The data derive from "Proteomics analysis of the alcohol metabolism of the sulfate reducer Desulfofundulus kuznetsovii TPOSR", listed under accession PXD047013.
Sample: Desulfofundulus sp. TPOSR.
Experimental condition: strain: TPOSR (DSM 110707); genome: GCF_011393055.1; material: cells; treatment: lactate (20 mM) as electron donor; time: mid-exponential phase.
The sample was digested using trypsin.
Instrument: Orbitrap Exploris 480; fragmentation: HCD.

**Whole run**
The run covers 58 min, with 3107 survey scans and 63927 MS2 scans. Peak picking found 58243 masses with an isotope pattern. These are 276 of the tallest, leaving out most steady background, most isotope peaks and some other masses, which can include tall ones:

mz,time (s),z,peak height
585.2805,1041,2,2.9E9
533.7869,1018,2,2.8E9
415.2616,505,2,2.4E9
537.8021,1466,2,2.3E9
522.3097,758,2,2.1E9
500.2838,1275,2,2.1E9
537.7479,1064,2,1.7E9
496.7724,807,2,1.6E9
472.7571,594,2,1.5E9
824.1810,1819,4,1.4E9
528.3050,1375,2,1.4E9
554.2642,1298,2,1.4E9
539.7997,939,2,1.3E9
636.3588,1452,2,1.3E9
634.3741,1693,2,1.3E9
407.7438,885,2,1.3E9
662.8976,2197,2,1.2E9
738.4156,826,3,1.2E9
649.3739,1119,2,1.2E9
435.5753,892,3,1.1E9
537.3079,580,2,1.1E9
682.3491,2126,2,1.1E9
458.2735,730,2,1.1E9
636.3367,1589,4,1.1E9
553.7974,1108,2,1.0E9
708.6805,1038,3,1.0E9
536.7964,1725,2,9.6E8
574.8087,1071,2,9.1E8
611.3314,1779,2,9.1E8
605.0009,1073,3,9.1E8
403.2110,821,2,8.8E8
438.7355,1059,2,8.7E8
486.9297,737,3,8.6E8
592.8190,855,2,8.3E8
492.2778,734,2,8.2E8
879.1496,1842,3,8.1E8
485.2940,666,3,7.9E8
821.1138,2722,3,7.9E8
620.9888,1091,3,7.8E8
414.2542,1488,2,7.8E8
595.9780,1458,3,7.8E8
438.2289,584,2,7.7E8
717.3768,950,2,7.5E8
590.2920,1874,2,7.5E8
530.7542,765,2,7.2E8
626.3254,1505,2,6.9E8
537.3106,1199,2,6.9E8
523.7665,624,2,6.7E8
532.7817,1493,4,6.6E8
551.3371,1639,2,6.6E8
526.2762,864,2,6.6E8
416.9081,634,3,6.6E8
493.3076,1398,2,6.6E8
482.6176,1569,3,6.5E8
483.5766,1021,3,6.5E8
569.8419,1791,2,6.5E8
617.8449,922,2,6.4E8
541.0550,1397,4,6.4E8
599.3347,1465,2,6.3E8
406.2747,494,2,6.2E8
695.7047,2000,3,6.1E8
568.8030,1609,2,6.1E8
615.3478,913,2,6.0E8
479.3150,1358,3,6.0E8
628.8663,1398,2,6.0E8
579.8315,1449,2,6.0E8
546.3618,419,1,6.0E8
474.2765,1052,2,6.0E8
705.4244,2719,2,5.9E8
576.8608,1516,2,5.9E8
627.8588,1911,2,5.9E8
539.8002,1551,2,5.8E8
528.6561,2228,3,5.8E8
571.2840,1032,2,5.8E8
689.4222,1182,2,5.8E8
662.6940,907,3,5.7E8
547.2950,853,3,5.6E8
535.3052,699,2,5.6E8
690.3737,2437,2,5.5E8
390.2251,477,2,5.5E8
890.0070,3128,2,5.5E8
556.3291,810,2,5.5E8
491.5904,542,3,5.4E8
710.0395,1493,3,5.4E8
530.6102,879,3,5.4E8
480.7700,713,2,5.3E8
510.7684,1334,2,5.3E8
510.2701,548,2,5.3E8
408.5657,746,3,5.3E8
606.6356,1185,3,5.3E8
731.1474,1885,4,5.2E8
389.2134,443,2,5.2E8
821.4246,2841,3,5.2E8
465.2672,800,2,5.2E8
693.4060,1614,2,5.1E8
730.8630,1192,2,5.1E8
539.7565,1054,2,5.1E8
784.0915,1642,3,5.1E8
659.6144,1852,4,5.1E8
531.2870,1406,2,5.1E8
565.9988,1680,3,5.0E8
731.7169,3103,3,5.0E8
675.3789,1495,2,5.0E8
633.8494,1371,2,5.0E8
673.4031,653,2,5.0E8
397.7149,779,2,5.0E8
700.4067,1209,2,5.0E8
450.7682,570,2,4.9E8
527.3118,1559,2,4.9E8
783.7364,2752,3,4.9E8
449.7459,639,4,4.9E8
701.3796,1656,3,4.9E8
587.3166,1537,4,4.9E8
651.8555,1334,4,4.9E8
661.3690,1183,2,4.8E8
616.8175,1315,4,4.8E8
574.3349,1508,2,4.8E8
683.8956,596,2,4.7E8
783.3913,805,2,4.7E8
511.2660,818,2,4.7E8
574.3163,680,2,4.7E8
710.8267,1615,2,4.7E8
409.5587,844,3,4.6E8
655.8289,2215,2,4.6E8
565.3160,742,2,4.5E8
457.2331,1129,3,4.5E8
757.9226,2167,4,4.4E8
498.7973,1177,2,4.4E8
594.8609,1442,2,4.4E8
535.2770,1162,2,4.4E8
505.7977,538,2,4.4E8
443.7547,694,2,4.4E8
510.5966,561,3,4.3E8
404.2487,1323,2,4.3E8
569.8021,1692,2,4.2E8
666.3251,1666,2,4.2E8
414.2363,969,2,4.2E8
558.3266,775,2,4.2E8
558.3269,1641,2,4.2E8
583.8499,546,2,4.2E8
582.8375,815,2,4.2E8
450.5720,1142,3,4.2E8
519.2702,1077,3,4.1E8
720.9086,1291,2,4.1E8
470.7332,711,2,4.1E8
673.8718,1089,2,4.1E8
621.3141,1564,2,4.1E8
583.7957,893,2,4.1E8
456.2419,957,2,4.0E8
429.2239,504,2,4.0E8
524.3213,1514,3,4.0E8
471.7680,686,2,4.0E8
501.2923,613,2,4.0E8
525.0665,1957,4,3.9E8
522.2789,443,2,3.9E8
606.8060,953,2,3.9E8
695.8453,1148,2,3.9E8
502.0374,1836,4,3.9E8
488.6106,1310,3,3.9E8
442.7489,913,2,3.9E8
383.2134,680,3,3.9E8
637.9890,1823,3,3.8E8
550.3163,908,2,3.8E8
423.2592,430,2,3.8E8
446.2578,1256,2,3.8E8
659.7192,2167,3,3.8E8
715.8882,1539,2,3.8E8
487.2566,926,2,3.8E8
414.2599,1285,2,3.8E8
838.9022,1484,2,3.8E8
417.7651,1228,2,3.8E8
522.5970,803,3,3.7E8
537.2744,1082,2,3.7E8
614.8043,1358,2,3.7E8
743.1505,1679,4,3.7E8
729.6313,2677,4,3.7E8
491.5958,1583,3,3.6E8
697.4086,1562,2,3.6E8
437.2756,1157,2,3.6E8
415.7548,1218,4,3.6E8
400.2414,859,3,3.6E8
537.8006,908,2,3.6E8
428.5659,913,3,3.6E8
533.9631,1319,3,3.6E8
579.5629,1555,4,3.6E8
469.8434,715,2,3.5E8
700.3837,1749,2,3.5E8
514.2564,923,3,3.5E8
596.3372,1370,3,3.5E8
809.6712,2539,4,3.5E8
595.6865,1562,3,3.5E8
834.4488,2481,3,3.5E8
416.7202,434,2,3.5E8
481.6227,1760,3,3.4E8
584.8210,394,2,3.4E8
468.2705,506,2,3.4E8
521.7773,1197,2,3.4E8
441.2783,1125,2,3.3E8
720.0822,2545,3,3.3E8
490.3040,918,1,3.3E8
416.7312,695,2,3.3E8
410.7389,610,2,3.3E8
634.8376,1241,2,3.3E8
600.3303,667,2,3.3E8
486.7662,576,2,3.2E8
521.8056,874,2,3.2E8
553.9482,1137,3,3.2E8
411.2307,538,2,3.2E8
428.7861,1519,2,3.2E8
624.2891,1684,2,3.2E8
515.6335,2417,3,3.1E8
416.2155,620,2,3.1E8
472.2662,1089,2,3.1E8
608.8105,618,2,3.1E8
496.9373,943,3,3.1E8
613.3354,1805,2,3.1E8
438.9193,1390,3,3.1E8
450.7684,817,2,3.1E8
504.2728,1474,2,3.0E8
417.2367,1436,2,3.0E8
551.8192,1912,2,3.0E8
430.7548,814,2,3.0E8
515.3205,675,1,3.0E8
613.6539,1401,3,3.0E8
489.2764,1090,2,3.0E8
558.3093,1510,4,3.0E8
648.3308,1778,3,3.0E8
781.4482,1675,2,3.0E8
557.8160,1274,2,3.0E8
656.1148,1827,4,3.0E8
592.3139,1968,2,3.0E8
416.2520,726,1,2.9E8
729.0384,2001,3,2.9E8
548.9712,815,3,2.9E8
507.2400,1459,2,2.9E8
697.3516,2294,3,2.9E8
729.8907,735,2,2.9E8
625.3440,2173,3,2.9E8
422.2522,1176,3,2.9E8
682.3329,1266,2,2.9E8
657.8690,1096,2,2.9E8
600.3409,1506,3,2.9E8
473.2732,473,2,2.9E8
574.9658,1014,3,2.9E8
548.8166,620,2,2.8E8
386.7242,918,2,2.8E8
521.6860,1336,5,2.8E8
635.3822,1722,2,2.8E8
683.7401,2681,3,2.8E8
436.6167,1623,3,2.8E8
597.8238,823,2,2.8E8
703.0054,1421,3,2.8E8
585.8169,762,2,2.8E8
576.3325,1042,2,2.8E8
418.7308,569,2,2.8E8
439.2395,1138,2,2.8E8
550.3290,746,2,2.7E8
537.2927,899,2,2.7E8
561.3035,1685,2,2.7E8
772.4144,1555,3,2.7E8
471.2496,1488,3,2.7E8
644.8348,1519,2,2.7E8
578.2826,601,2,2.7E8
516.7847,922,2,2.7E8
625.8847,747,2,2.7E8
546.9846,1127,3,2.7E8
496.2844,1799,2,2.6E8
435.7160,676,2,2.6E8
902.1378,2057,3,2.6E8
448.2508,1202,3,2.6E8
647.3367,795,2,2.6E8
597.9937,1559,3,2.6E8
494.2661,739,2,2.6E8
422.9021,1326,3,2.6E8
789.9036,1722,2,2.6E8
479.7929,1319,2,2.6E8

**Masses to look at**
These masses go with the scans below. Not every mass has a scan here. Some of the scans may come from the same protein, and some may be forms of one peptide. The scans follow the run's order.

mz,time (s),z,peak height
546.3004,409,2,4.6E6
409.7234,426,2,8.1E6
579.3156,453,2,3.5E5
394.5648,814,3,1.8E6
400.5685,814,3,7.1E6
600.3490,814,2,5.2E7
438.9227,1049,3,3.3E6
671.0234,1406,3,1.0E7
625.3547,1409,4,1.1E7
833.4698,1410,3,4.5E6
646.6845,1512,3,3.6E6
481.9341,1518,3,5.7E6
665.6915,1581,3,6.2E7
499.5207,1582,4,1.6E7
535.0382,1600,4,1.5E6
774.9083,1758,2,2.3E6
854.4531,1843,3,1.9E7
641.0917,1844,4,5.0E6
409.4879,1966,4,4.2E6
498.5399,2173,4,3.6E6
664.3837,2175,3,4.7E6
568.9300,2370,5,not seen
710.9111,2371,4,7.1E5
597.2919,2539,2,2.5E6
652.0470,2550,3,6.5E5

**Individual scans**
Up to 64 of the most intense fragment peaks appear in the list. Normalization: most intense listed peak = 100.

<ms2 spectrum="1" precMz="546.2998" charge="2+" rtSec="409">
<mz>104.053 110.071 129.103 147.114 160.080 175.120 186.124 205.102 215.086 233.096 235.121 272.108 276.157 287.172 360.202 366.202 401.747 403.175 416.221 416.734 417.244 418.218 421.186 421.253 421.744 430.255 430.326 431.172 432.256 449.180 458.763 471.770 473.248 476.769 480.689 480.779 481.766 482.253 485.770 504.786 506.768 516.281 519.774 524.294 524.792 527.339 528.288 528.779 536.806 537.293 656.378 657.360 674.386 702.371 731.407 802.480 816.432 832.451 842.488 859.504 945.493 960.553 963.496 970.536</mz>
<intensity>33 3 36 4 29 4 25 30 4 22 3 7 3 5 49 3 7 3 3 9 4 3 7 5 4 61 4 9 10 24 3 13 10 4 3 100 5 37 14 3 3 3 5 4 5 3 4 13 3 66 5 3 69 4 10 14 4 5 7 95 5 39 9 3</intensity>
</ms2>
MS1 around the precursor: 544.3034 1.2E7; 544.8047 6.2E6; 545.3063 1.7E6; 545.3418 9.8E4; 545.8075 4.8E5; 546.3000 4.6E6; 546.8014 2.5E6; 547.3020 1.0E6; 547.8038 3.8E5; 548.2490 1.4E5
Fragment ions:
y1 +K: 147.114
y2 +E: 276.157
y3 +R: 432.256
y5 +EI: 674.386
y6 +K: 802.480
y6 2+: 401.747
y7 +G: 859.504
y7 2+: 430.255
y8 +T: 960.553
y8 2+: 480.779
b2 +MT: 233.096
b4 +GK: 418.218
b8: 945.493
b8 2+: 473.248
y1-H2O: 129.103
y4-H2O: 527.339
y5-H2O: 656.378
y5-NH3: 657.360
y7-H2O 2+: 421.253
y7-NH3 2+: 421.744
y8-H2O 2+: 471.770
b2-H2O: 215.086
b3-H2O: 272.108
a2: 205.102
precursor-H2O 2+: 537.293
internal GK: 186.124
internal TGK: 287.172
imm(M): 104.053
Putative peptide: MTGKEIREK
Conf.: 0.99
Source protein: Alanine--tRNA ligase (alaS, A0A1M6ID53, Desulfofundulus thermosubterraneus)

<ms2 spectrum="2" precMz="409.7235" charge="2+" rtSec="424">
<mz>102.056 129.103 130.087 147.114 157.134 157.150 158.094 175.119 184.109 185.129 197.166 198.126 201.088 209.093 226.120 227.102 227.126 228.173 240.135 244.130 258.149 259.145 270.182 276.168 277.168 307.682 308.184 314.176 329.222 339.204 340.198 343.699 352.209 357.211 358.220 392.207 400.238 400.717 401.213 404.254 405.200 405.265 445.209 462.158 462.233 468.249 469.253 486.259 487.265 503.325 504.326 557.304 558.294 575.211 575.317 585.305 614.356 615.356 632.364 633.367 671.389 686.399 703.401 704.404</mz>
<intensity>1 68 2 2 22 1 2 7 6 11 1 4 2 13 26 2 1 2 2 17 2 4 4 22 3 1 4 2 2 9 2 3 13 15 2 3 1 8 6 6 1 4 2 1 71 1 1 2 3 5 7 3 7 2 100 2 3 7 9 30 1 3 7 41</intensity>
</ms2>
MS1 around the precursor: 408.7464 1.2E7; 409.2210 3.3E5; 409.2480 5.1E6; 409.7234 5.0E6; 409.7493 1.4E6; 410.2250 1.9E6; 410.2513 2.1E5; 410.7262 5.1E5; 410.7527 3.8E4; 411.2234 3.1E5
Fragment ions:
y1 +R: 175.119
y2 +T: 276.168
y4 +GE: 462.233
y5 +L: 575.317
y6 2+ +K: 352.209
b2 +DK: 244.130
b3 +L: 357.211
y1-NH3: 158.094
y4-NH3: 445.209
y5-H2O: 557.304
y5-NH3: 558.294
y6-NH3 2+: 343.699
b2-H2O: 226.120
b2-NH3: 227.102
b3-H2O: 339.204
a3: 329.222
precursor-H2O 2+: 400.717
precursor-NH3 2+: 401.213
imm(E): 102.056
Putative peptide: DKLGETR
Conf.: 0.95
Source protein: Alanine--tRNA ligase (alaS, A0A1M6ID53, Desulfofundulus thermosubterraneus)

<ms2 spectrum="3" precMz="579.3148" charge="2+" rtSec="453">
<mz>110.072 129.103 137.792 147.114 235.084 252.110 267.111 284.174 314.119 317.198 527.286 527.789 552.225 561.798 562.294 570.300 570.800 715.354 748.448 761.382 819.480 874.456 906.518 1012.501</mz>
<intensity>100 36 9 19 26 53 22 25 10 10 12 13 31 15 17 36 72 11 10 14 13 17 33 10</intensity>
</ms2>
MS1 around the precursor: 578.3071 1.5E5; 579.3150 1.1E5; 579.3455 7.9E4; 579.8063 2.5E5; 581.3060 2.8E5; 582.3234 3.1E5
Fragment ions:
y1 +K: 147.114
y2 +H: 284.174
y6: 748.448
y7 +A: 819.480
y8 +S: 906.518
b2 +NH: 252.110
b7: 761.382
b8 +L: 874.456
y1-H2O: 129.103
b2-NH3: 235.084
precursor-H2O 2+: 570.300
precursor-NH3 2+: 570.800
imm(H): 110.072
Putative peptide: NHSATHLLHK
Conf.: 0.99
Source protein: Alanine--tRNA ligase (alaS, A0A1M6ID53, Desulfofundulus thermosubterraneus)

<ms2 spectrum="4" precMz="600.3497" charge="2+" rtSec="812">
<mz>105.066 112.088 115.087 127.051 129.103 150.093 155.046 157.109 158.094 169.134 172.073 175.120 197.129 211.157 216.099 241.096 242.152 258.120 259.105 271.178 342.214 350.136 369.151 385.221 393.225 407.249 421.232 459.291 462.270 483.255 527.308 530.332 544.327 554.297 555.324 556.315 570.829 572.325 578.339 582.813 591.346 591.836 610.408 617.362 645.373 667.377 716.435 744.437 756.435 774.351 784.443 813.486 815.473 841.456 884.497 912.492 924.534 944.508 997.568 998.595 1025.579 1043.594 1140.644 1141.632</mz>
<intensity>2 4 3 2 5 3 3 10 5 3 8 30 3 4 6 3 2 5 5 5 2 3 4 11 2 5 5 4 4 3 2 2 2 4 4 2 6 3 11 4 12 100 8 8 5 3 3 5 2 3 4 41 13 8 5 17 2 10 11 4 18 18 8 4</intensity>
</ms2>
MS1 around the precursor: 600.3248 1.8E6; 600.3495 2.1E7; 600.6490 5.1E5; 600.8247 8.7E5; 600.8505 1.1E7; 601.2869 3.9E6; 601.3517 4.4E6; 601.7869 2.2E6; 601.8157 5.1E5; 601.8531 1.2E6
Fragment ions:
y1 +R: 175.120
y6: 544.327
y7 +T: 645.373
y8 +V: 744.437
y9 +A: 815.473
y10 +E: 944.508
y11 +V: 1043.594
b3 +RVE: 385.221
b5 +AV: 555.324
b8 +TGA: 784.443
b9 +G: 841.456
b9 2+: 421.232
b10 +A: 912.492
b11 +L: 1025.579
y1-H2O: 157.109
y1-NH3: 158.094
y2-NH3: 271.178
y3-NH3: 342.214
a8: 756.435
a10: 884.497
precursor-H2O 2+: 591.346
precursor-NH3 2+: 591.836
internal GAL: 242.152
imm(R-NH3): 112.088
Putative peptide: RVEAVTGAGALR
Conf.: 0.99
Source protein: Alanine--tRNA ligase (alaS, A0A1M6ID53, Desulfofundulus thermosubterraneus)

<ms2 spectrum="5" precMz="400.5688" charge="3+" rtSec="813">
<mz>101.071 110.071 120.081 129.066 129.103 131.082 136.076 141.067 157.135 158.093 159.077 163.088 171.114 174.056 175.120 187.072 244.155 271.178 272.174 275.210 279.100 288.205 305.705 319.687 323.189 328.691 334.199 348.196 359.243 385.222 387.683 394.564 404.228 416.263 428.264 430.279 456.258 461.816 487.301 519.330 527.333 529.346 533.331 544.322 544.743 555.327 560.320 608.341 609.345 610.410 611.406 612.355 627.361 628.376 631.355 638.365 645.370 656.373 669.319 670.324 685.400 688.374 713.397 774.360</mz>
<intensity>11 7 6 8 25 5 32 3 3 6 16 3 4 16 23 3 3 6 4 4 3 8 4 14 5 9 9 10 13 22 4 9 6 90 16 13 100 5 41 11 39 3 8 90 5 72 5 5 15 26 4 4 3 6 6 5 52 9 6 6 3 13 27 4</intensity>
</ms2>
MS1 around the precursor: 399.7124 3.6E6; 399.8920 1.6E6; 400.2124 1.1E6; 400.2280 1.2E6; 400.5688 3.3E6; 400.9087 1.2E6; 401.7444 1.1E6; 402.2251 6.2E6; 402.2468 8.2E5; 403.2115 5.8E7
The same neutral mass as scan 4, in a different charge state and at about the same time. Recurring here: that scan's b3, b5, y1, y6 and y7.
Fragment ions:
y1 +R: 175.120
y2 +L: 288.205
y3 +A: 359.243
y4 +G: 416.263
y5 +A: 487.301
y5 2+: 244.155
y6 +G: 544.322
y7 +T: 645.370
y7 2+: 323.189
b3 +RVE: 385.222
b4 +A: 456.258
b5 +V: 555.327
b6 +T: 656.373
b6 2+: 328.691
b7 +G: 713.397
y1-NH3: 158.093
y2-NH3: 271.178
y7-H2O: 627.361
b6-H2O: 638.365
b6-H2O 2+: 319.687
b7-H2O 2+: 348.196
a4: 428.264
a5: 527.333
a6: 628.376
a7: 685.400
precursor-H2O 3+: 394.564
internal GA-CO: 101.071
internal GA: 129.066
internal TG-CO: 131.082
internal TG-H2O: 141.067
internal TG: 159.077
internal AV: 171.114
Putative peptide: RVEAVTGAGALR
Conf.: 0.99
Source protein: Alanine--tRNA ligase (alaS, A0A1M6ID53, Desulfofundulus thermosubterraneus)

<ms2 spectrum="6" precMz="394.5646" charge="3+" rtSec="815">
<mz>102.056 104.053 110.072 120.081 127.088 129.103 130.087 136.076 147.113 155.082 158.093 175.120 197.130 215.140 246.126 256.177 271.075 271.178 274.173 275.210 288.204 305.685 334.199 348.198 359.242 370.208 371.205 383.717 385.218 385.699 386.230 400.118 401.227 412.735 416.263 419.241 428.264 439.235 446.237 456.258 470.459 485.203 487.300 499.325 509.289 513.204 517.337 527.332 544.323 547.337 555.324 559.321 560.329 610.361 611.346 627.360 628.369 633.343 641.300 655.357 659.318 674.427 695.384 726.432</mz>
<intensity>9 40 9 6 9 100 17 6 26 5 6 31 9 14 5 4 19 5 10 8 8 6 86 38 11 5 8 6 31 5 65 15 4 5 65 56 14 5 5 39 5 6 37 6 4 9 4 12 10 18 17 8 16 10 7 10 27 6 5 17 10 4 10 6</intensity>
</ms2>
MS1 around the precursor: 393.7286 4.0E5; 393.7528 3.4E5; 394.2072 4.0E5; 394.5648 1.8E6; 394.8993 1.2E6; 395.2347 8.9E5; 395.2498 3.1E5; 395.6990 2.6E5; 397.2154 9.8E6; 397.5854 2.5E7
Relative to scan 5, the neutral mass is about 18.01 Da lighter. Shared peaks include scan 5's b4, b5, y1, y2, y3, y4, y5 and y6. Moved by the same mass: scan 5's b7 to 695.384, y7 to 627.360.
Fragment ions:
y1 +R: 175.120
y2 +L: 288.204
y3 +A: 359.242
y4 +G: 416.263
y5 +A: 487.300
y6 +G: 544.323
y7 +T[Dehydrated]: 627.360
y8 +V: 726.432
b2 +RV: 256.177
b3 +E: 385.218
b4 +A: 456.258
b5 +V: 555.324
b7 +T[Dehydrated]G: 695.384
b7 2+: 348.198
b8 2+ +A: 383.717
y1-NH3: 158.093
y2-NH3: 271.178
b4-NH3: 439.235
a4: 428.264
a5: 527.332
imm(E): 102.056
Putative peptide: RVEAVT[Dehydrated]GAGALR
Conf.: 0.90
Source protein: Alanine--tRNA ligase (alaS, A0A1M6ID53, Desulfofundulus thermosubterraneus)

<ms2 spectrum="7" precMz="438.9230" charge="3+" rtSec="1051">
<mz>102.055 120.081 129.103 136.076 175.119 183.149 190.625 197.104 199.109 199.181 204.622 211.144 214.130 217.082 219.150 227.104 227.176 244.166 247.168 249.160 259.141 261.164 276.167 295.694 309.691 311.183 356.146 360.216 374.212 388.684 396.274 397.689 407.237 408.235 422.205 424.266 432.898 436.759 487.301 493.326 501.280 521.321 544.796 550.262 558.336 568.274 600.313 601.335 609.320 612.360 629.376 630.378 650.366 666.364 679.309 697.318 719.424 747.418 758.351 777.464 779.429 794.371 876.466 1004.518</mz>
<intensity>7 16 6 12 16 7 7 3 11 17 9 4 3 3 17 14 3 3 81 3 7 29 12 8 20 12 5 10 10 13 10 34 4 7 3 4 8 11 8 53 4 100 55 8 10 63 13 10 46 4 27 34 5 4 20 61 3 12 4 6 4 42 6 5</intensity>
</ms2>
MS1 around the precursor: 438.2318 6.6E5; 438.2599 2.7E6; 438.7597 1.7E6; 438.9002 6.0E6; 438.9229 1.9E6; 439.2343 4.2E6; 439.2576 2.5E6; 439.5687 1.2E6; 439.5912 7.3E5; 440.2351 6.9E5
Fragment ions:
y1 +R: 175.119
y9 2+: 436.759
y10 2+ +E: 501.280
y11 2+ +S: 544.796
y12 2+ +I: 601.335
b2 +LI: 227.176
y6-NH3: 612.360
a2: 199.181
imm(E): 102.055
Putative peptide: LISEGSVGAGLRR
Conf.: 0.90
Source protein: Alanine--tRNA ligase (alaS, A0A1M6ID53, Desulfofundulus thermosubterraneus)

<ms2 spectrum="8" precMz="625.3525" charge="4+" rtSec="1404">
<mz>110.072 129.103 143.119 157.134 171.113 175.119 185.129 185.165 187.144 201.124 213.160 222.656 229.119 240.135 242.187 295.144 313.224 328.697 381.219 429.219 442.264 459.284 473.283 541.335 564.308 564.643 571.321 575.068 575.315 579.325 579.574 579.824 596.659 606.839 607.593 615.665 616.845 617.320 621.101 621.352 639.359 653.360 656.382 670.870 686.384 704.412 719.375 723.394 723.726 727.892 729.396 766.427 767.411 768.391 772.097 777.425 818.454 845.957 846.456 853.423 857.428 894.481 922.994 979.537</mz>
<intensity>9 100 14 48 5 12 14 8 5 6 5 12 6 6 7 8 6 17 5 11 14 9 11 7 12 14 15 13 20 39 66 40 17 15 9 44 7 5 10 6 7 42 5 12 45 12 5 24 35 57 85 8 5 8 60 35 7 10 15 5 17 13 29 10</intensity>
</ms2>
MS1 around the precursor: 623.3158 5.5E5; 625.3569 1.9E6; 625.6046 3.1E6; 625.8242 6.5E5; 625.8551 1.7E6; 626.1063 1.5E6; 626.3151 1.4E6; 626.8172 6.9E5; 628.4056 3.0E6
Fragment ions:
y1 +R: 175.119
y3 2+ +RL: 222.656
y5 +PD: 656.382
y5 2+: 328.697
y10 2+: 571.321
y10 3+: 381.219
y11 2+ +A: 606.839
y12 2+ +Q: 670.870
y20 3+: 723.726
y21 3+ +K: 766.427
y21 4+: 575.068
b2 +SL: 201.124
b11 2+: 579.325
y5-NH3: 639.359
y6-H2O: 767.411
imm(H): 110.072
y21 4+ 13C: 575.315
b11 2+ 13C: 579.824
Putative peptide: SLKEVLGGHVHQAGSLVEPDRLR isolated at M+1
Conf.: 0.90
Source protein: a variant or close relative of Alanine--tRNA ligase (alaS, A0A1M6ID53, Desulfofundulus thermosubterraneus)

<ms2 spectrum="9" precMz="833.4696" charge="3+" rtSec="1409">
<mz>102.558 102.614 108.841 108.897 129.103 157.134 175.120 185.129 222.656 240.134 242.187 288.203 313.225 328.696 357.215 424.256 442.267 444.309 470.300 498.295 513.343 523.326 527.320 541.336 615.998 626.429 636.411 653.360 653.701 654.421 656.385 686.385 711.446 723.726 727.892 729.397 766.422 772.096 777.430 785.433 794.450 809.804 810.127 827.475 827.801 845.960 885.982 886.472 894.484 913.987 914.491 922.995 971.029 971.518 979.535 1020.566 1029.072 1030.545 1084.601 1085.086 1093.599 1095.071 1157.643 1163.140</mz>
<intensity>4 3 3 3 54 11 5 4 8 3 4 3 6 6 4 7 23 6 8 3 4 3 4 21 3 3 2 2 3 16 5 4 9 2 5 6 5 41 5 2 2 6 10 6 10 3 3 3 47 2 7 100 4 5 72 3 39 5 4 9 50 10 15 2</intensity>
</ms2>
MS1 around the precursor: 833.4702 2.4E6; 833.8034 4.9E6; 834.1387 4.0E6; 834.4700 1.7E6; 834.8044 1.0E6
Fragment ions:
y1 +R: 175.120
y2 +L: 288.203
y3 +R: 444.309
y3 2+: 222.656
y5 +PD: 656.385
y5 2+: 328.696
y6 +E: 785.433
y9 +SLV: 1084.601
y16 2+: 885.982
y17 2+ +G: 914.491
y18 2+ +L: 971.029
y20 2+ +EV: 1085.086
y20 3+: 723.726
y21 3+ +K: 766.422
b11: 1157.643
Putative peptide: SLKEVLGGHVHQAGSLVEPDRLR isolated at M+1
Conf.: 0.90
Source protein: a variant or close relative of Alanine--tRNA ligase (alaS, A0A1M6ID53, Desulfofundulus thermosubterraneus)

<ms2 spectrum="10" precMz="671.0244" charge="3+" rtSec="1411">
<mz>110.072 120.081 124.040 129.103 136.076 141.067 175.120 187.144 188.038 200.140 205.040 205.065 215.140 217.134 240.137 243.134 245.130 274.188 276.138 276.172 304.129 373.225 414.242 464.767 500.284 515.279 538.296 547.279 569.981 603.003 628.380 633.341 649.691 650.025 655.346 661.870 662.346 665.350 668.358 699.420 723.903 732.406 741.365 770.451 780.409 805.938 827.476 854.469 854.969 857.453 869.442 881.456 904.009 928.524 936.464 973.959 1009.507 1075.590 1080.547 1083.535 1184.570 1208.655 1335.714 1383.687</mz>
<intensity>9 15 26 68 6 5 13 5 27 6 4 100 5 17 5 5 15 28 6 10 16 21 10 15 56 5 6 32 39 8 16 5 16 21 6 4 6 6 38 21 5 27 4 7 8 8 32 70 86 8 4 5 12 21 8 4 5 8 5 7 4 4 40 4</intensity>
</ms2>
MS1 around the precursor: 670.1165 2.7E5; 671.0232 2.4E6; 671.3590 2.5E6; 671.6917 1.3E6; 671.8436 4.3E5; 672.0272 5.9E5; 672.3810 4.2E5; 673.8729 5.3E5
Fragment ions:
y1 +R: 175.120
y2 +V: 274.188
y4 +PE: 500.284
y5 +K: 628.380
y6 +A: 699.420
y7 +A: 770.451
y8 +G: 827.476
y8 2+: 414.242
y9 +T: 928.524
y9 2+: 464.767
y10 +F: 1075.590
y10 2+: 538.296
y12 +PY: 1335.714
y12 2+: 668.358
y13 2+ +K: 732.406
y14 2+ +F: 805.938
y15 2+ +P: 854.469
y15 3+: 569.981
y16 2+ +V: 904.009
y16 3+: 603.003
b2 +GM[Oxidation]: 205.065
b3 +V: 304.129
b8: 936.464
b9 +F: 1083.535
b10 +T: 1184.570
b13 +GAA: 1383.687
b16 2+ +KPE: 869.442
b2-CH4SO: 141.067
b3-CH4SO: 240.137
a3: 276.138
precursor-CH4SO 3+: 649.691
precursor-NH3 3+: 665.350
internal AK: 200.140
internal PF-CO: 217.134
internal PF: 245.130
internal FK: 276.172
internal PFK: 373.225
internal PFKPY: 633.341
internal PFKPYF: 780.409
imm(F): 120.081
imm(Y): 136.076
precursor-CH4SO 3+ 13C: 650.025
y15 2+ 13C: 854.969
Putative peptide: GM[Oxidation]VPFKPYFTGAAKPEVR
Conf.: 0.99
Source protein: Alanine--tRNA ligase (alaS, A0A1M6ID53, Desulfofundulus thermosubterraneus)

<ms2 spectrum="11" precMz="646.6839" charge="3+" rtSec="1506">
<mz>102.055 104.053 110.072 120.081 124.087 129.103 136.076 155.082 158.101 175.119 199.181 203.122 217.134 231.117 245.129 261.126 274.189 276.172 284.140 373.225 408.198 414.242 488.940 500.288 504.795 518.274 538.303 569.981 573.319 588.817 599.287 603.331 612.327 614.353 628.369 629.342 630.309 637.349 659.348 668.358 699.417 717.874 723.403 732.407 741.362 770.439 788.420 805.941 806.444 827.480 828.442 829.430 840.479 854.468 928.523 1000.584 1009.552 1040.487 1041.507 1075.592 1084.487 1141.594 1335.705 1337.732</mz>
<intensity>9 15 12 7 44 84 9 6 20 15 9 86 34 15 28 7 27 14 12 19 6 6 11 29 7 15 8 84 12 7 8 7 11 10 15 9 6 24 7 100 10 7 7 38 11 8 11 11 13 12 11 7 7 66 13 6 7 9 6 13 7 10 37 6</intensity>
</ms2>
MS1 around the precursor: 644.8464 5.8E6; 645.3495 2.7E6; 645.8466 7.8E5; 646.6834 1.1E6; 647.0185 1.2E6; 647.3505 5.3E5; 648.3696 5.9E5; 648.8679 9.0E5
Relative to scan 10, this peptide measures about 73.02 Da lighter. The peaks in common include scan 10's y10, y10 2+, y12, y12 2+, y13 2+, y14 2+, y15 2+ and y15 3+.
Fragment ions:
y1 +R: 175.119
y2 +V: 274.189
y4 +PE: 500.288
y6 +AK: 699.417
y8 +GA: 827.480
y8 2+: 414.242
y9 +T: 928.523
y10 +F: 1075.592
y10 2+: 538.303
y12 +PY: 1335.705
y12 2+: 668.358
y13 2+ +K: 732.407
y14 2+ +F: 805.941
y15 2+ +P: 854.468
y15 3+: 569.981
b2 +MV: 231.117
b5 +PFK: 603.331
y12-H2O 2+: 659.348
y13-H2O 2+: 723.403
a2: 203.122
internal PF-CO: 217.134
internal PF: 245.129
internal PY: 261.126
internal FK: 276.172
internal PFK: 373.225
imm(E): 102.055
imm(M): 104.053
imm(F): 120.081
imm(Y): 136.076
y14 2+ 13C: 806.444
Putative peptide: MVPFKPYFTGAAKPEVR
Conf.: 0.99
Source protein: Alanine--tRNA ligase (alaS, A0A1M6ID53, Desulfofundulus thermosubterraneus)

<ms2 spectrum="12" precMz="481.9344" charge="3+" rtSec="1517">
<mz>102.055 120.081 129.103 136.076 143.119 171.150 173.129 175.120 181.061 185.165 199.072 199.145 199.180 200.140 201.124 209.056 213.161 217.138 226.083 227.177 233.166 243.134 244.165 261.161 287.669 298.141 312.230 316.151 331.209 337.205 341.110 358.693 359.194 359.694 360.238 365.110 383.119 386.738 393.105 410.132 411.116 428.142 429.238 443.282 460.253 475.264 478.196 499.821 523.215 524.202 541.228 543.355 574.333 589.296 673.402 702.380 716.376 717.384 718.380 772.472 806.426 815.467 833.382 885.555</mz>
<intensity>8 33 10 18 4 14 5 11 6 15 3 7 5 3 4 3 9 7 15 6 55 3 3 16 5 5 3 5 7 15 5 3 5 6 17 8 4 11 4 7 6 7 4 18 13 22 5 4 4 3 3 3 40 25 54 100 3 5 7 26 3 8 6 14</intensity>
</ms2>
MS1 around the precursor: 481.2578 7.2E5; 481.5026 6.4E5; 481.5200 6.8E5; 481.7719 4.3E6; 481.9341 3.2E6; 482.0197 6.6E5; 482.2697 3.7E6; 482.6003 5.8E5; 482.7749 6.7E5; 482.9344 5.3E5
Fragment ions: none made
Putative peptide: no peptide assigned

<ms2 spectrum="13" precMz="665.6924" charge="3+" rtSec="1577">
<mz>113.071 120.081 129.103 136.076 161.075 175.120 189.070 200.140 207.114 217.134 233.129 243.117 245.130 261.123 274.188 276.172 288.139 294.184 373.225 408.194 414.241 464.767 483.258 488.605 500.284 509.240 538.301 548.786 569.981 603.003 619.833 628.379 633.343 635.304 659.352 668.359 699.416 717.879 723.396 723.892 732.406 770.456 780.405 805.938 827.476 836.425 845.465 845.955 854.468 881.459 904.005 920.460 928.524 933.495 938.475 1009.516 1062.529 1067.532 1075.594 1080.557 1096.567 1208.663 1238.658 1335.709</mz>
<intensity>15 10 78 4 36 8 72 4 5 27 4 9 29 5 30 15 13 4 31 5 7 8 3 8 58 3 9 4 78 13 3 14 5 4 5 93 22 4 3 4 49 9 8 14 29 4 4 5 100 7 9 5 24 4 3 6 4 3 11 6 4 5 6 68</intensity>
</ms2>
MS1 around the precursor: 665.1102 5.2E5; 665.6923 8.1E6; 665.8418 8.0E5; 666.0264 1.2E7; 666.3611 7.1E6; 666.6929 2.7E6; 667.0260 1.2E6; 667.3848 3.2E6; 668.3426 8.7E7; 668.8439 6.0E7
Against scan 10, the neutral mass is about 16.00 Da lighter. The peaks in common include that scan's y12, y12 2+, y13 2+, y14 2+, y15 2+, y15 3+, y16 2+ and y16 3+. Moved by the same mass: scan 10's b2 to 189.070, b3 to 288.139, b9 to 1067.532.
Fragment ions:
y1 +R: 175.120
y2 +V: 274.188
y4 +PE: 500.284
y5 +K: 628.379
y6 +A: 699.416
y7 +A: 770.456
y8 +G: 827.476
y8 2+: 414.241
y9 +T: 928.524
y9 2+: 464.767
y10 +F: 1075.594
y10 2+: 538.301
y11 +Y: 1238.658
y11 2+: 619.833
y12 +P: 1335.709
y12 2+: 668.359
y13 2+ +K: 732.406
y14 2+ +F: 805.938
y15 2+ +P: 854.468
y15 3+: 569.981
y16 2+ +V: 904.005
y16 3+: 603.003
b2 +GM: 189.070
b3 +V: 288.139
b9: 1067.532
y4-NH3: 483.258
y12-H2O 2+: 659.352
y13-H2O 2+: 723.396
y13-NH3 2+: 723.892
y15-H2O 2+: 845.465
y15-NH3 2+: 845.955
a2: 161.075
internal AK: 200.140
internal PF-CO: 217.134
internal PY-CO: 233.129
internal PF: 245.130
internal PY: 261.123
internal FK: 276.172
internal PFK: 373.225
internal PYF: 408.194
internal PYFT: 509.240
internal PFKPY: 633.343
internal PFKPYF: 780.405
imm(F): 120.081
imm(Y): 136.076
Putative peptide: GMVPFKPYFTGAAKPEVR
Conf.: 0.99
Source protein: Alanine--tRNA ligase (alaS, A0A1M6ID53, Desulfofundulus thermosubterraneus)

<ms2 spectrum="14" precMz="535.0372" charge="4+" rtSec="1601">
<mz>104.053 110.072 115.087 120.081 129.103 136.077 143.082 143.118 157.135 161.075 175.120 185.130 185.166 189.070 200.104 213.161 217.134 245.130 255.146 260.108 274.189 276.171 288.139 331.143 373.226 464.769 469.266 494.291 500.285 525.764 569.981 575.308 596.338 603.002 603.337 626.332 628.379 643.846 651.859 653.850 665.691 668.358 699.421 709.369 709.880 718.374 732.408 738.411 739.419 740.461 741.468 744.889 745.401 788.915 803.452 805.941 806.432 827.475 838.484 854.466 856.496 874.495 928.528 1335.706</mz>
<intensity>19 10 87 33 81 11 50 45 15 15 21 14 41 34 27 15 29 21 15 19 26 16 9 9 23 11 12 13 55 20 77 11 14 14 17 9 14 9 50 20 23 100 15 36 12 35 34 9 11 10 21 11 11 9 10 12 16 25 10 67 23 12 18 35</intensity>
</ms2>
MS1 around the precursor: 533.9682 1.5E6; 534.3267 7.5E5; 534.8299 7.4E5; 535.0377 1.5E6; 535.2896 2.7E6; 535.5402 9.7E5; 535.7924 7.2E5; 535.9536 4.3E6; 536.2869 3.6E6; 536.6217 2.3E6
Compared with scan 13, the neutral mass is about 142.06 Da heavier. The peaks in common include that scan's y9 2+, y12, y12 2+, y13 2+, y14 2+, y15 2+, y15 3+ and y16 3+. Shifted by that mass: that scan's b2 to 331.143 (b4 here).
Fragment ions:
y1 +R: 175.120
y2 +V: 274.189
y4 +PE: 500.285
y5 +K: 628.379
y6 +A: 699.421
y8 +GA: 827.475
y9 +T: 928.528
y9 2+: 464.769
y12 +PYF: 1335.706
y12 2+: 668.358
y13 2+ +K: 732.408
y14 2+ +F: 805.941
y15 2+ +P: 854.466
y15 3+: 569.981
y16 3+ +V: 603.002
y18 3+ +GM: 665.691
b2 +AA: 143.082
b3 +G: 200.104
b4 +M: 331.143
a2: 115.087
internal GM-CO: 161.075
internal GM: 189.070
internal PF-CO: 217.134
internal PF: 245.130
internal AGM: 260.108
internal FK: 276.171
internal GMV: 288.139
internal PFK: 373.226
imm(M): 104.053
imm(F): 120.081
imm(Y): 136.077
y16 3+ 13C: 603.337
Putative peptide: AAGMVPFKPYFTGAAKPEVR
Conf.: 0.99
Source protein: Alanine--tRNA ligase (alaS, A0A1M6ID53, Desulfofundulus thermosubterraneus)

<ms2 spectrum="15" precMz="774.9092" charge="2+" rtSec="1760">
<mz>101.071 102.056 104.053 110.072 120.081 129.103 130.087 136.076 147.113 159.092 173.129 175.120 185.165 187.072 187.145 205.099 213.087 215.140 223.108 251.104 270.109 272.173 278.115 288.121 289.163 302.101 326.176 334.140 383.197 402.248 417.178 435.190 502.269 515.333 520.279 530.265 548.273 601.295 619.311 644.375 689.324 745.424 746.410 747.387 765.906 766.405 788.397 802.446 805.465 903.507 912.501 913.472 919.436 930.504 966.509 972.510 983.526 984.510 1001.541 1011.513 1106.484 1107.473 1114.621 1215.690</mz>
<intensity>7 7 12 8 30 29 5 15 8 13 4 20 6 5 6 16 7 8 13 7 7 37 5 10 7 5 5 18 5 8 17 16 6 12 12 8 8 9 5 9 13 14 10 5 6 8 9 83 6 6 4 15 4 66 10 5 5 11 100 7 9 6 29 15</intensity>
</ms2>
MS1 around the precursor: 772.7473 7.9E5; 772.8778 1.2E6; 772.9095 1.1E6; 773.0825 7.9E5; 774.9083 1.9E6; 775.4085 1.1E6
Fragment ions:
y1 +R: 175.120
y2 +N: 289.163
y3 +L: 402.248
y4 +I: 515.333
y5 +E: 644.375
y6 +T: 745.424
y7 +G: 802.446
y8 +Q: 930.504
y9 +A: 1001.541
y10 +L: 1114.621
b2 +FG: 205.099
b3 +E: 334.140
b4 +T: 435.190
b5 +L: 548.273
b6 +A: 619.311
y8-H2O: 912.501
y8-NH3: 913.472
y9-H2O: 983.526
y9-NH3: 984.510
b4-H2O: 417.178
b5-H2O: 530.265
b6-H2O: 601.295
a5: 520.279
precursor-H2O 2+: 765.906
internal GE: 187.072
internal TL-CO: 187.145
internal TL: 215.140
internal GET-H2O: 270.109
internal GET: 288.121
imm(Q): 101.071
imm(E): 102.056
imm(F): 120.081
precursor-H2O 2+ 13C: 766.405
Putative peptide: FGETLAQGTEILNR
Conf.: 0.99
Source protein: Alanine--tRNA ligase (alaS, A0A1M6ID53, Desulfofundulus thermosubterraneus)

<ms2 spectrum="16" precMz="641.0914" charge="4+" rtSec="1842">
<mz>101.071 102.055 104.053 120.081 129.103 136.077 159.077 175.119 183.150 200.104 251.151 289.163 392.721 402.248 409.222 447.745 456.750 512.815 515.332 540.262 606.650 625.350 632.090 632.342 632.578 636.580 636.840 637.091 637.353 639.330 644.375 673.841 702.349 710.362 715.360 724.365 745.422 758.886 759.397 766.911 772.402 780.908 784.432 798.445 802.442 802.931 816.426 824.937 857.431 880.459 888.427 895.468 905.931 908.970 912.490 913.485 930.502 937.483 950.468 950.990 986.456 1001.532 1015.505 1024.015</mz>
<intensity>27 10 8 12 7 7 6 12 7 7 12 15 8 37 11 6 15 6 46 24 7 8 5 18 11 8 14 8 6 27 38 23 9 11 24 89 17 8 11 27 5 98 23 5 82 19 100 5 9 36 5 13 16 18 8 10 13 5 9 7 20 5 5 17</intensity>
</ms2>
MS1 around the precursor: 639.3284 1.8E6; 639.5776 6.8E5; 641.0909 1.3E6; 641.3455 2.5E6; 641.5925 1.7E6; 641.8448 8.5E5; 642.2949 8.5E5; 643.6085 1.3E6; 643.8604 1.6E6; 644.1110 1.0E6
Against scan 15, this peptide measures about 1012.53 Da heavier. The peaks in common include scan 15's y2, y3, y4, y5, y6, y7, y8 and y9.
Fragment ions:
y1 +R: 175.119
y2 +N: 289.163
y3 +L: 402.248
y4 +I: 515.332
y5 +E: 644.375
y6 +T: 745.422
y7 +G: 802.442
y8 +Q: 930.502
y9 +A: 1001.532
b7: 857.431
b11 2+: 673.841
b12 2+ +T: 724.365
b13 2+ +L: 780.908
b14 2+ +A: 816.426
b15 2+ +Q: 880.459
b16 2+ +G: 908.970
b18 2+ +TE: 1024.015
y7-H2O: 784.432
y7-H2O 2+: 392.721
y8-H2O: 912.490
y8-NH3: 913.485
y8-H2O 2+: 456.750
b12-H2O 2+: 715.360
b13-NH3 2+: 772.402
b18-NH3 2+: 1015.505
precursor-NH3 4+: 636.840
internal GT: 159.077
internal AQ: 200.104
imm(Q): 101.071
imm(E): 102.055
imm(F): 120.081
precursor-NH3 4+ 13C: 637.091
Putative peptide: IIRSEEERFGETLAQGTEILNR
Conf.: 0.99
Source protein: Alanine--tRNA ligase (alaS, A0A1M6ID53, Desulfofundulus thermosubterraneus)
Likely interfering peptide: LHIGGFPTTNHYGATADGIVMAYR/4 at m/z 641.32, with b2 251.151, y3 409.222, y4 540.262, b6 625.350, y5 639.330

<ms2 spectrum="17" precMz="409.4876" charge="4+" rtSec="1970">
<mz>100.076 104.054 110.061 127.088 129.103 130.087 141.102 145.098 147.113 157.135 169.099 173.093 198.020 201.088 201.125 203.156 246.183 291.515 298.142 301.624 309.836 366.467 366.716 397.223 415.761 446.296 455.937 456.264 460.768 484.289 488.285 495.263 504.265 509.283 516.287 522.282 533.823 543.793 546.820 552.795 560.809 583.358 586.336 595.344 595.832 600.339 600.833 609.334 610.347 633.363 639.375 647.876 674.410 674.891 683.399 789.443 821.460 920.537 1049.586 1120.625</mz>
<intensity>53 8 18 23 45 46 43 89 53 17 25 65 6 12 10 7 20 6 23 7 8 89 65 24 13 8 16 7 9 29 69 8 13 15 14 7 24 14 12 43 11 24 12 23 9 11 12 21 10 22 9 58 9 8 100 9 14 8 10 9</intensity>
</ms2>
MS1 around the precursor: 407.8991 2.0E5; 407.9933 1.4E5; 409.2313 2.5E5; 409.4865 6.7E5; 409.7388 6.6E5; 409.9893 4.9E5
Fragment ions:
y1 +K: 147.113
y2 +V: 246.183
y4 +SL: 446.296
y6 +VE: 674.410
y7 2+ +R: 415.761
y8 2+ +H: 484.289
y9 2+ +V: 533.823
y10 2+ +V: 583.358
y11 2+ +E: 647.876
y12 2+ +A: 683.399
y12 3+: 455.937
y13 3+ +P: 488.285
y13 4+: 366.467
b2 +AT: 173.093
b11 3+: 397.223
y1-H2O: 129.103
y1-NH3: 130.087
y11-NH3 2+: 639.375
y12-NH3 2+: 674.891
b10-NH3 2+: 522.282
a2: 145.098
internal PA-CO: 141.102
internal PA: 169.099
internal AE: 201.088
internal SL: 201.125
internal PAE: 298.142
y13 4+ 13C: 366.716
Putative peptide: ATPAEVVHRVESLVK
Conf.: 0.99
Source protein: Alanine--tRNA ligase (alaS, A0A1M6ID53, Desulfofundulus thermosubterraneus)

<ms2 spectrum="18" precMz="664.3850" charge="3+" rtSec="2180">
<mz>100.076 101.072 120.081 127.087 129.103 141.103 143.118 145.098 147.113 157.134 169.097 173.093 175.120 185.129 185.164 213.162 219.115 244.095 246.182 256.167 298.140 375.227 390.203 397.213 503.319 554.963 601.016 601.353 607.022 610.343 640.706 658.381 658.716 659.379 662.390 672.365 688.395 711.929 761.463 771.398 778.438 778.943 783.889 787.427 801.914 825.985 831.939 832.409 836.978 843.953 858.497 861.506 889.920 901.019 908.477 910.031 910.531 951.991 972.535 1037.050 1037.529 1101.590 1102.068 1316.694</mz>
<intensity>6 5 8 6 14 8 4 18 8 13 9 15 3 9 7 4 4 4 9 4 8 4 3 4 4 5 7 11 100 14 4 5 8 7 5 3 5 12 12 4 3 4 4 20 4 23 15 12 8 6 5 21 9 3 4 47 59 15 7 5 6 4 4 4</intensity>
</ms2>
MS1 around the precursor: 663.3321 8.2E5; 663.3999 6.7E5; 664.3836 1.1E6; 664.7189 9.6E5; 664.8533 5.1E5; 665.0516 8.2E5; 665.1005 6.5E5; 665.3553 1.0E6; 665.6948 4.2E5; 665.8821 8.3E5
Against scan 17, the neutral mass is about 356.21 Da heavier. Recurring here: that scan's b2, y1 and y2. Moved by the same mass, divided by the ion's charge: scan 17's y8 2+ to 662.390 (y11 2+ here), y9 2+ to 711.929 (y12 2+ here), y10 2+ to 761.463 (y13 2+ here), y11 2+ to 825.985 (y14 2+ here), y12 2+ to 861.506 (y15 2+ here).
Fragment ions:
y1 +K: 147.113
y2 +V: 246.182
y3 +E: 375.227
y4 +K: 503.319
y11 2+: 662.390
y12 2+ +V: 711.929
y13 2+ +V: 761.463
y14 2+ +E: 825.985
y15 2+ +A: 861.506
y16 2+ +P: 910.031
y16 3+: 607.022
y17 3+ +T: 640.706
b2 +AT: 173.093
y1-H2O: 129.103
y16-H2O 2+: 901.019
a2: 145.098
precursor-H2O 3+: 658.381
internal PAE: 298.140
internal PAEV: 397.213
precursor-H2O 3+ 13C: 658.716
y16 2+ 13C: 910.531
Putative peptide: ATPAEVVHRVESLVKEVK
Conf.: 0.99
Source protein: Alanine--tRNA ligase (alaS, A0A1M6ID53, Desulfofundulus thermosubterraneus)
Likely interfering peptide: GADLNGLAELVEK/2 at m/z 664.86, with b3 244.095, y6 688.395, y8 858.497, y9 972.535

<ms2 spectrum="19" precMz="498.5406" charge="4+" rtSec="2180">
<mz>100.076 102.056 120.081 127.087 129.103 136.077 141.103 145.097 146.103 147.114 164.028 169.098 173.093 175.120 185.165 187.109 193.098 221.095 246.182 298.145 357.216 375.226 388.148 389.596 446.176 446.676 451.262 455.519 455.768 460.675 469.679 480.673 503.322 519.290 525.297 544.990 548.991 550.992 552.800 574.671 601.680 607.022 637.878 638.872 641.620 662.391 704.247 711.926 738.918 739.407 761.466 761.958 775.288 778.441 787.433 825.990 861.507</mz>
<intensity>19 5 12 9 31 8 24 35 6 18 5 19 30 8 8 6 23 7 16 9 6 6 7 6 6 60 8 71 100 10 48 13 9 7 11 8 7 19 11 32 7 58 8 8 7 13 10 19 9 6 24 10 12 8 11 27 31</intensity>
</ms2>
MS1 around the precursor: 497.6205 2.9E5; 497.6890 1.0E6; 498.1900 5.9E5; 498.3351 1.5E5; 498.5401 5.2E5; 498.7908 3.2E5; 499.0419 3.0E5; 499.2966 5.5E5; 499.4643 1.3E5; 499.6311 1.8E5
Same neutral mass as scan 18, in a different charge state and at about the same time. Shared peaks include scan 18's y3, y4, y11 2+, y12 2+, y13 2+, y14 2+, y15 2+ and y16 3+.
Fragment ions:
y1 +K: 147.114
y2 +V: 246.182
y3 +E: 375.226
y4 +K: 503.322
y11 2+: 662.391
y12 2+ +V: 711.926
y13 2+ +V: 761.466
y14 2+ +E: 825.990
y14 3+: 550.992
y15 2+ +A: 861.507
y15 3+: 574.671
y16 3+ +P: 607.022
y16 4+: 455.519
b2 +AT: 173.093
y1-H2O: 129.103
y3-H2O: 357.216
a2: 145.097
imm(E): 102.056
a2 13C: 146.103
y16 4+ 13C: 455.768
Putative peptide: ATPAEVVHRVESLVKEVK
Conf.: 0.99
Source protein: Alanine--tRNA ligase (alaS, A0A1M6ID53, Desulfofundulus thermosubterraneus)

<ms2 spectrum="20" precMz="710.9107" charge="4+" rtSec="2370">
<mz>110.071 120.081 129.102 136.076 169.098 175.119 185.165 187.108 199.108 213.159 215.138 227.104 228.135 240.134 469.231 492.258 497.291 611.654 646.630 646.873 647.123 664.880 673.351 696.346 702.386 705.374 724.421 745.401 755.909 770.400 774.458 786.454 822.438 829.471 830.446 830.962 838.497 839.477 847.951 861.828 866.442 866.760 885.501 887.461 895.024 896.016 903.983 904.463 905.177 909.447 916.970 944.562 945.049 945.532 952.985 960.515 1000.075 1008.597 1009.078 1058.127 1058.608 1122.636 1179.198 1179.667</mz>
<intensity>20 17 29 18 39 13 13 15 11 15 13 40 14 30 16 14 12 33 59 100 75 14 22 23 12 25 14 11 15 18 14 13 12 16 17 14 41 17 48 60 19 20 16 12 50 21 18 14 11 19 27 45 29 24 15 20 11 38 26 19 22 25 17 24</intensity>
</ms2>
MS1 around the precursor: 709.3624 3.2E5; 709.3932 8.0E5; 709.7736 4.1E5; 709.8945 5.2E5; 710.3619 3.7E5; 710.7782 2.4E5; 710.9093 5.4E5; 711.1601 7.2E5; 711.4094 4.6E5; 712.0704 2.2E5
Fragment ions:
y4: 497.291
y9: 1008.597
y13 2+: 724.421
y15 2+ +EV: 838.497
y16 2+ +L: 895.024
y17 2+ +V: 944.562
y19 2+ +VQ: 1058.127
y20 2+ +E: 1122.636
y21 2+ +L: 1179.198
y21 3+: 786.454
y22 3+ +E: 829.471
y23 3+ +P: 861.828
y24 3+ +A: 885.501
b2 +VS: 187.108
y1-H2O: 129.102
y18-NH3 2+: 1000.075
b2-H2O: 169.098
b3-H2O: 240.134
internal PELE: 469.231
imm(H): 110.071
Putative peptide: VSAPELEVQVLEVSRPVEGIIVHRGK
Conf.: 0.90
Source protein: Alanine--tRNA ligase (alaS, A0A1M6ID53, Desulfofundulus thermosubterraneus)

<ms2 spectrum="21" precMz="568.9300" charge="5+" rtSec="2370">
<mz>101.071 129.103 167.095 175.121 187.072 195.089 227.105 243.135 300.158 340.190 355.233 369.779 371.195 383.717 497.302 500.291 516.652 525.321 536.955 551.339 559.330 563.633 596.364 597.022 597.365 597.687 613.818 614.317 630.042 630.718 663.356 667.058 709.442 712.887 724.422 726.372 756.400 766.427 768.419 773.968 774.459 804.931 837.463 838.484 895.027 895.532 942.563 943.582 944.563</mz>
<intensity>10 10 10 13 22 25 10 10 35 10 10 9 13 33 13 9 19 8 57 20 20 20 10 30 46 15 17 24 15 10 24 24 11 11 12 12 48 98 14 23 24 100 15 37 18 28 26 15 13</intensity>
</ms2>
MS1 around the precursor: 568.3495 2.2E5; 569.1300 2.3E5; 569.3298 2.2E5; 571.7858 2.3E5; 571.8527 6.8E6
The same neutral mass as scan 20, at another charge and at about the same time. Recurring here: scan 20's y4, y13 2+, y15 2+, y16 2+ and y17 2+.
Fragment ions:
y4: 497.302
y5 +V: 596.364
y6 +I: 709.442
y6 2+: 355.233
y13 2+: 724.422
y14 2+ +V: 773.968
y15 2+ +E: 838.484
y15 3+: 559.330
y16 2+ +L: 895.027
y16 3+: 597.022
y17 2+ +V: 944.563
y17 3+: 630.042
b7: 726.372
y1-H2O: 129.103
internal EGI: 300.158
internal PEL: 340.190
imm(Q): 101.071
y16 2+ 13C: 895.532
Putative peptide: VSAPELEVQVLEVSRPVEGIIVHRGK
Conf.: 0.90
Source protein: Alanine--tRNA ligase (alaS, A0A1M6ID53, Desulfofundulus thermosubterraneus)

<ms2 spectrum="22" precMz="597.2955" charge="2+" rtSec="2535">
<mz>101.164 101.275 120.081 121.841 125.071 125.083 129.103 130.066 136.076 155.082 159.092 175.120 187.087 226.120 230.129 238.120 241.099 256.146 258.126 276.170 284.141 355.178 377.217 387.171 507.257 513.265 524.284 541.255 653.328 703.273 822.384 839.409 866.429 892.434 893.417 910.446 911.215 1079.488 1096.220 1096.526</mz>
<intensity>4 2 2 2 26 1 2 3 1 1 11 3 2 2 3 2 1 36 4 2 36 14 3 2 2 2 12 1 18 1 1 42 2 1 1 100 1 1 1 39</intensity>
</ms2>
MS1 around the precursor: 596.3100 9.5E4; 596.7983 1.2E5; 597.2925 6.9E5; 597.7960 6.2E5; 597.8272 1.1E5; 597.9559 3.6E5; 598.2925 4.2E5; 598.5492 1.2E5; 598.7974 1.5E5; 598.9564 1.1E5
Fragment ions:
y1 +R: 175.120
y2 +T: 276.170
y3 +T: 377.217
y4 +F: 524.284
y5 +E: 653.328
y6 +W: 839.409
y7 +A: 910.446
y8 +W: 1096.526
b2 +PW: 284.141
b3 +A: 355.178
b4 +W: 541.255
y4-NH3: 507.257
y6-NH3: 822.384
y7-H2O: 892.434
y7-NH3: 893.417
a2: 256.146
a4: 513.265
internal WA-CO: 230.129
internal WA: 258.126
internal AWE: 387.171
imm(F): 120.081
imm(W): 159.092
Putative peptide: PWAWEFTTR
Conf.: 0.99
Source protein: Alanine--tRNA ligase (alaS, A0A1M6ID53, Desulfofundulus thermosubterraneus)

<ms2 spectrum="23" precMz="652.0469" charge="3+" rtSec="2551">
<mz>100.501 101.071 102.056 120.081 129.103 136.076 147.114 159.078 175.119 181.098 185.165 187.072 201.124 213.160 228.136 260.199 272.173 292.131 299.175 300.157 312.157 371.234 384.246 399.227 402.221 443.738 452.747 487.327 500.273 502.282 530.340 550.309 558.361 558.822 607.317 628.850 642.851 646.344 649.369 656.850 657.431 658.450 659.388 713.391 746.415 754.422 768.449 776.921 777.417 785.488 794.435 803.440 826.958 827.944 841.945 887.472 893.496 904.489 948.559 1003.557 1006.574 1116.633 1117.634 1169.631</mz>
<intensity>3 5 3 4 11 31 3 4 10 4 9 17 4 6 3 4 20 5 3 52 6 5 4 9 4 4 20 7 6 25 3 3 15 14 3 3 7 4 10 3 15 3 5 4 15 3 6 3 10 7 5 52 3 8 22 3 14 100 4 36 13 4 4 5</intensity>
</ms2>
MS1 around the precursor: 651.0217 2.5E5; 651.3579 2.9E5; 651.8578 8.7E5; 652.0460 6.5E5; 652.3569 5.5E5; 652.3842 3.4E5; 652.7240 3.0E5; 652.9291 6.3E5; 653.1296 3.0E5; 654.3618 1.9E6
Fragment ions:
y1 +K: 147.114
y2 +I: 260.199
y5 +GAV: 487.327
y6 +A: 558.361
y7 +V: 657.431
y8 +Q: 785.488
y9 +Y: 948.559
b2 +VL: 213.160
b6: 649.369
b7 +P: 746.415
b8 +F: 893.496
b9 +L: 1006.574
b10 +Y: 1169.631
y1-H2O: 129.103
y8-NH3: 768.449
y14-H2O 2+: 777.417
a2: 185.165
internal VAG: 228.136
internal QVA: 299.175
imm(Q): 101.071
imm(E): 102.056
imm(F): 120.081
imm(Y): 136.076
Putative peptide: VLGLHEPFLYQVAGAVIK
Conf.: 0.99
Source protein: Alanine--tRNA ligase (alaS, A0A1M6ID53, Desulfofundulus thermosubterraneus)

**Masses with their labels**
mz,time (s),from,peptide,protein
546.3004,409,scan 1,MTGKEIREK,alaS
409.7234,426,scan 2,DKLGETR,alaS
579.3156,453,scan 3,NHSATHLLHK,alaS
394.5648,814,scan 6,RVEAVT[Dehydrated]GAGALR,alaS
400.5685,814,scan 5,RVEAVTGAGALR,alaS
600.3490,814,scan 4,RVEAVTGAGALR,alaS
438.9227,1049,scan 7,LISEGSVGAGLRR,alaS
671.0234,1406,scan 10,GM[Oxidation]VPFKPYFTGAAKPEVR,alaS
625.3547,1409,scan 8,SLKEVLGGHVHQAGSLVEPDRLR isolated at M+1,a variant or close relative of alaS
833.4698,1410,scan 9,SLKEVLGGHVHQAGSLVEPDRLR isolated at M+1,a variant or close relative of alaS
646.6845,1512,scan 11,MVPFKPYFTGAAKPEVR,alaS
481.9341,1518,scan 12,unlabelled,-
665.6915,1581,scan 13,GMVPFKPYFTGAAKPEVR,alaS
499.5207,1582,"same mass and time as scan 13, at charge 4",GMVPFKPYFTGAAKPEVR,alaS
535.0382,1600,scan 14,AAGMVPFKPYFTGAAKPEVR,alaS
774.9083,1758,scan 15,FGETLAQGTEILNR,alaS
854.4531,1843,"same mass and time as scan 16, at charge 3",IIRSEEERFGETLAQGTEILNR,alaS
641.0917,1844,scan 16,IIRSEEERFGETLAQGTEILNR,alaS
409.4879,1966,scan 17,ATPAEVVHRVESLVK,alaS
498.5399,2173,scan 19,ATPAEVVHRVESLVKEVK,alaS
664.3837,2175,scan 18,ATPAEVVHRVESLVKEVK,alaS
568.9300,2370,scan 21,VSAPELEVQVLEVSRPVEGIIVHRGK,alaS
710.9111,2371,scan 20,VSAPELEVQVLEVSRPVEGIIVHRGK,alaS
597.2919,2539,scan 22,PWAWEFTTR,alaS
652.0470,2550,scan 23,VLGLHEPFLYQVAGAVIK,alaS

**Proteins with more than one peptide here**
- Scans 1, 2, 3, 4, 5, 6, 7, 8, 9, 10, 11, 13, 14, 15, 16, 17, 18, 19, 20, 21, 22 and 23: 16 peptides of Alanine--tRNA ligase (alaS, A0A1M6ID53, Desulfofundulus thermosubterraneus) or of its close relatives.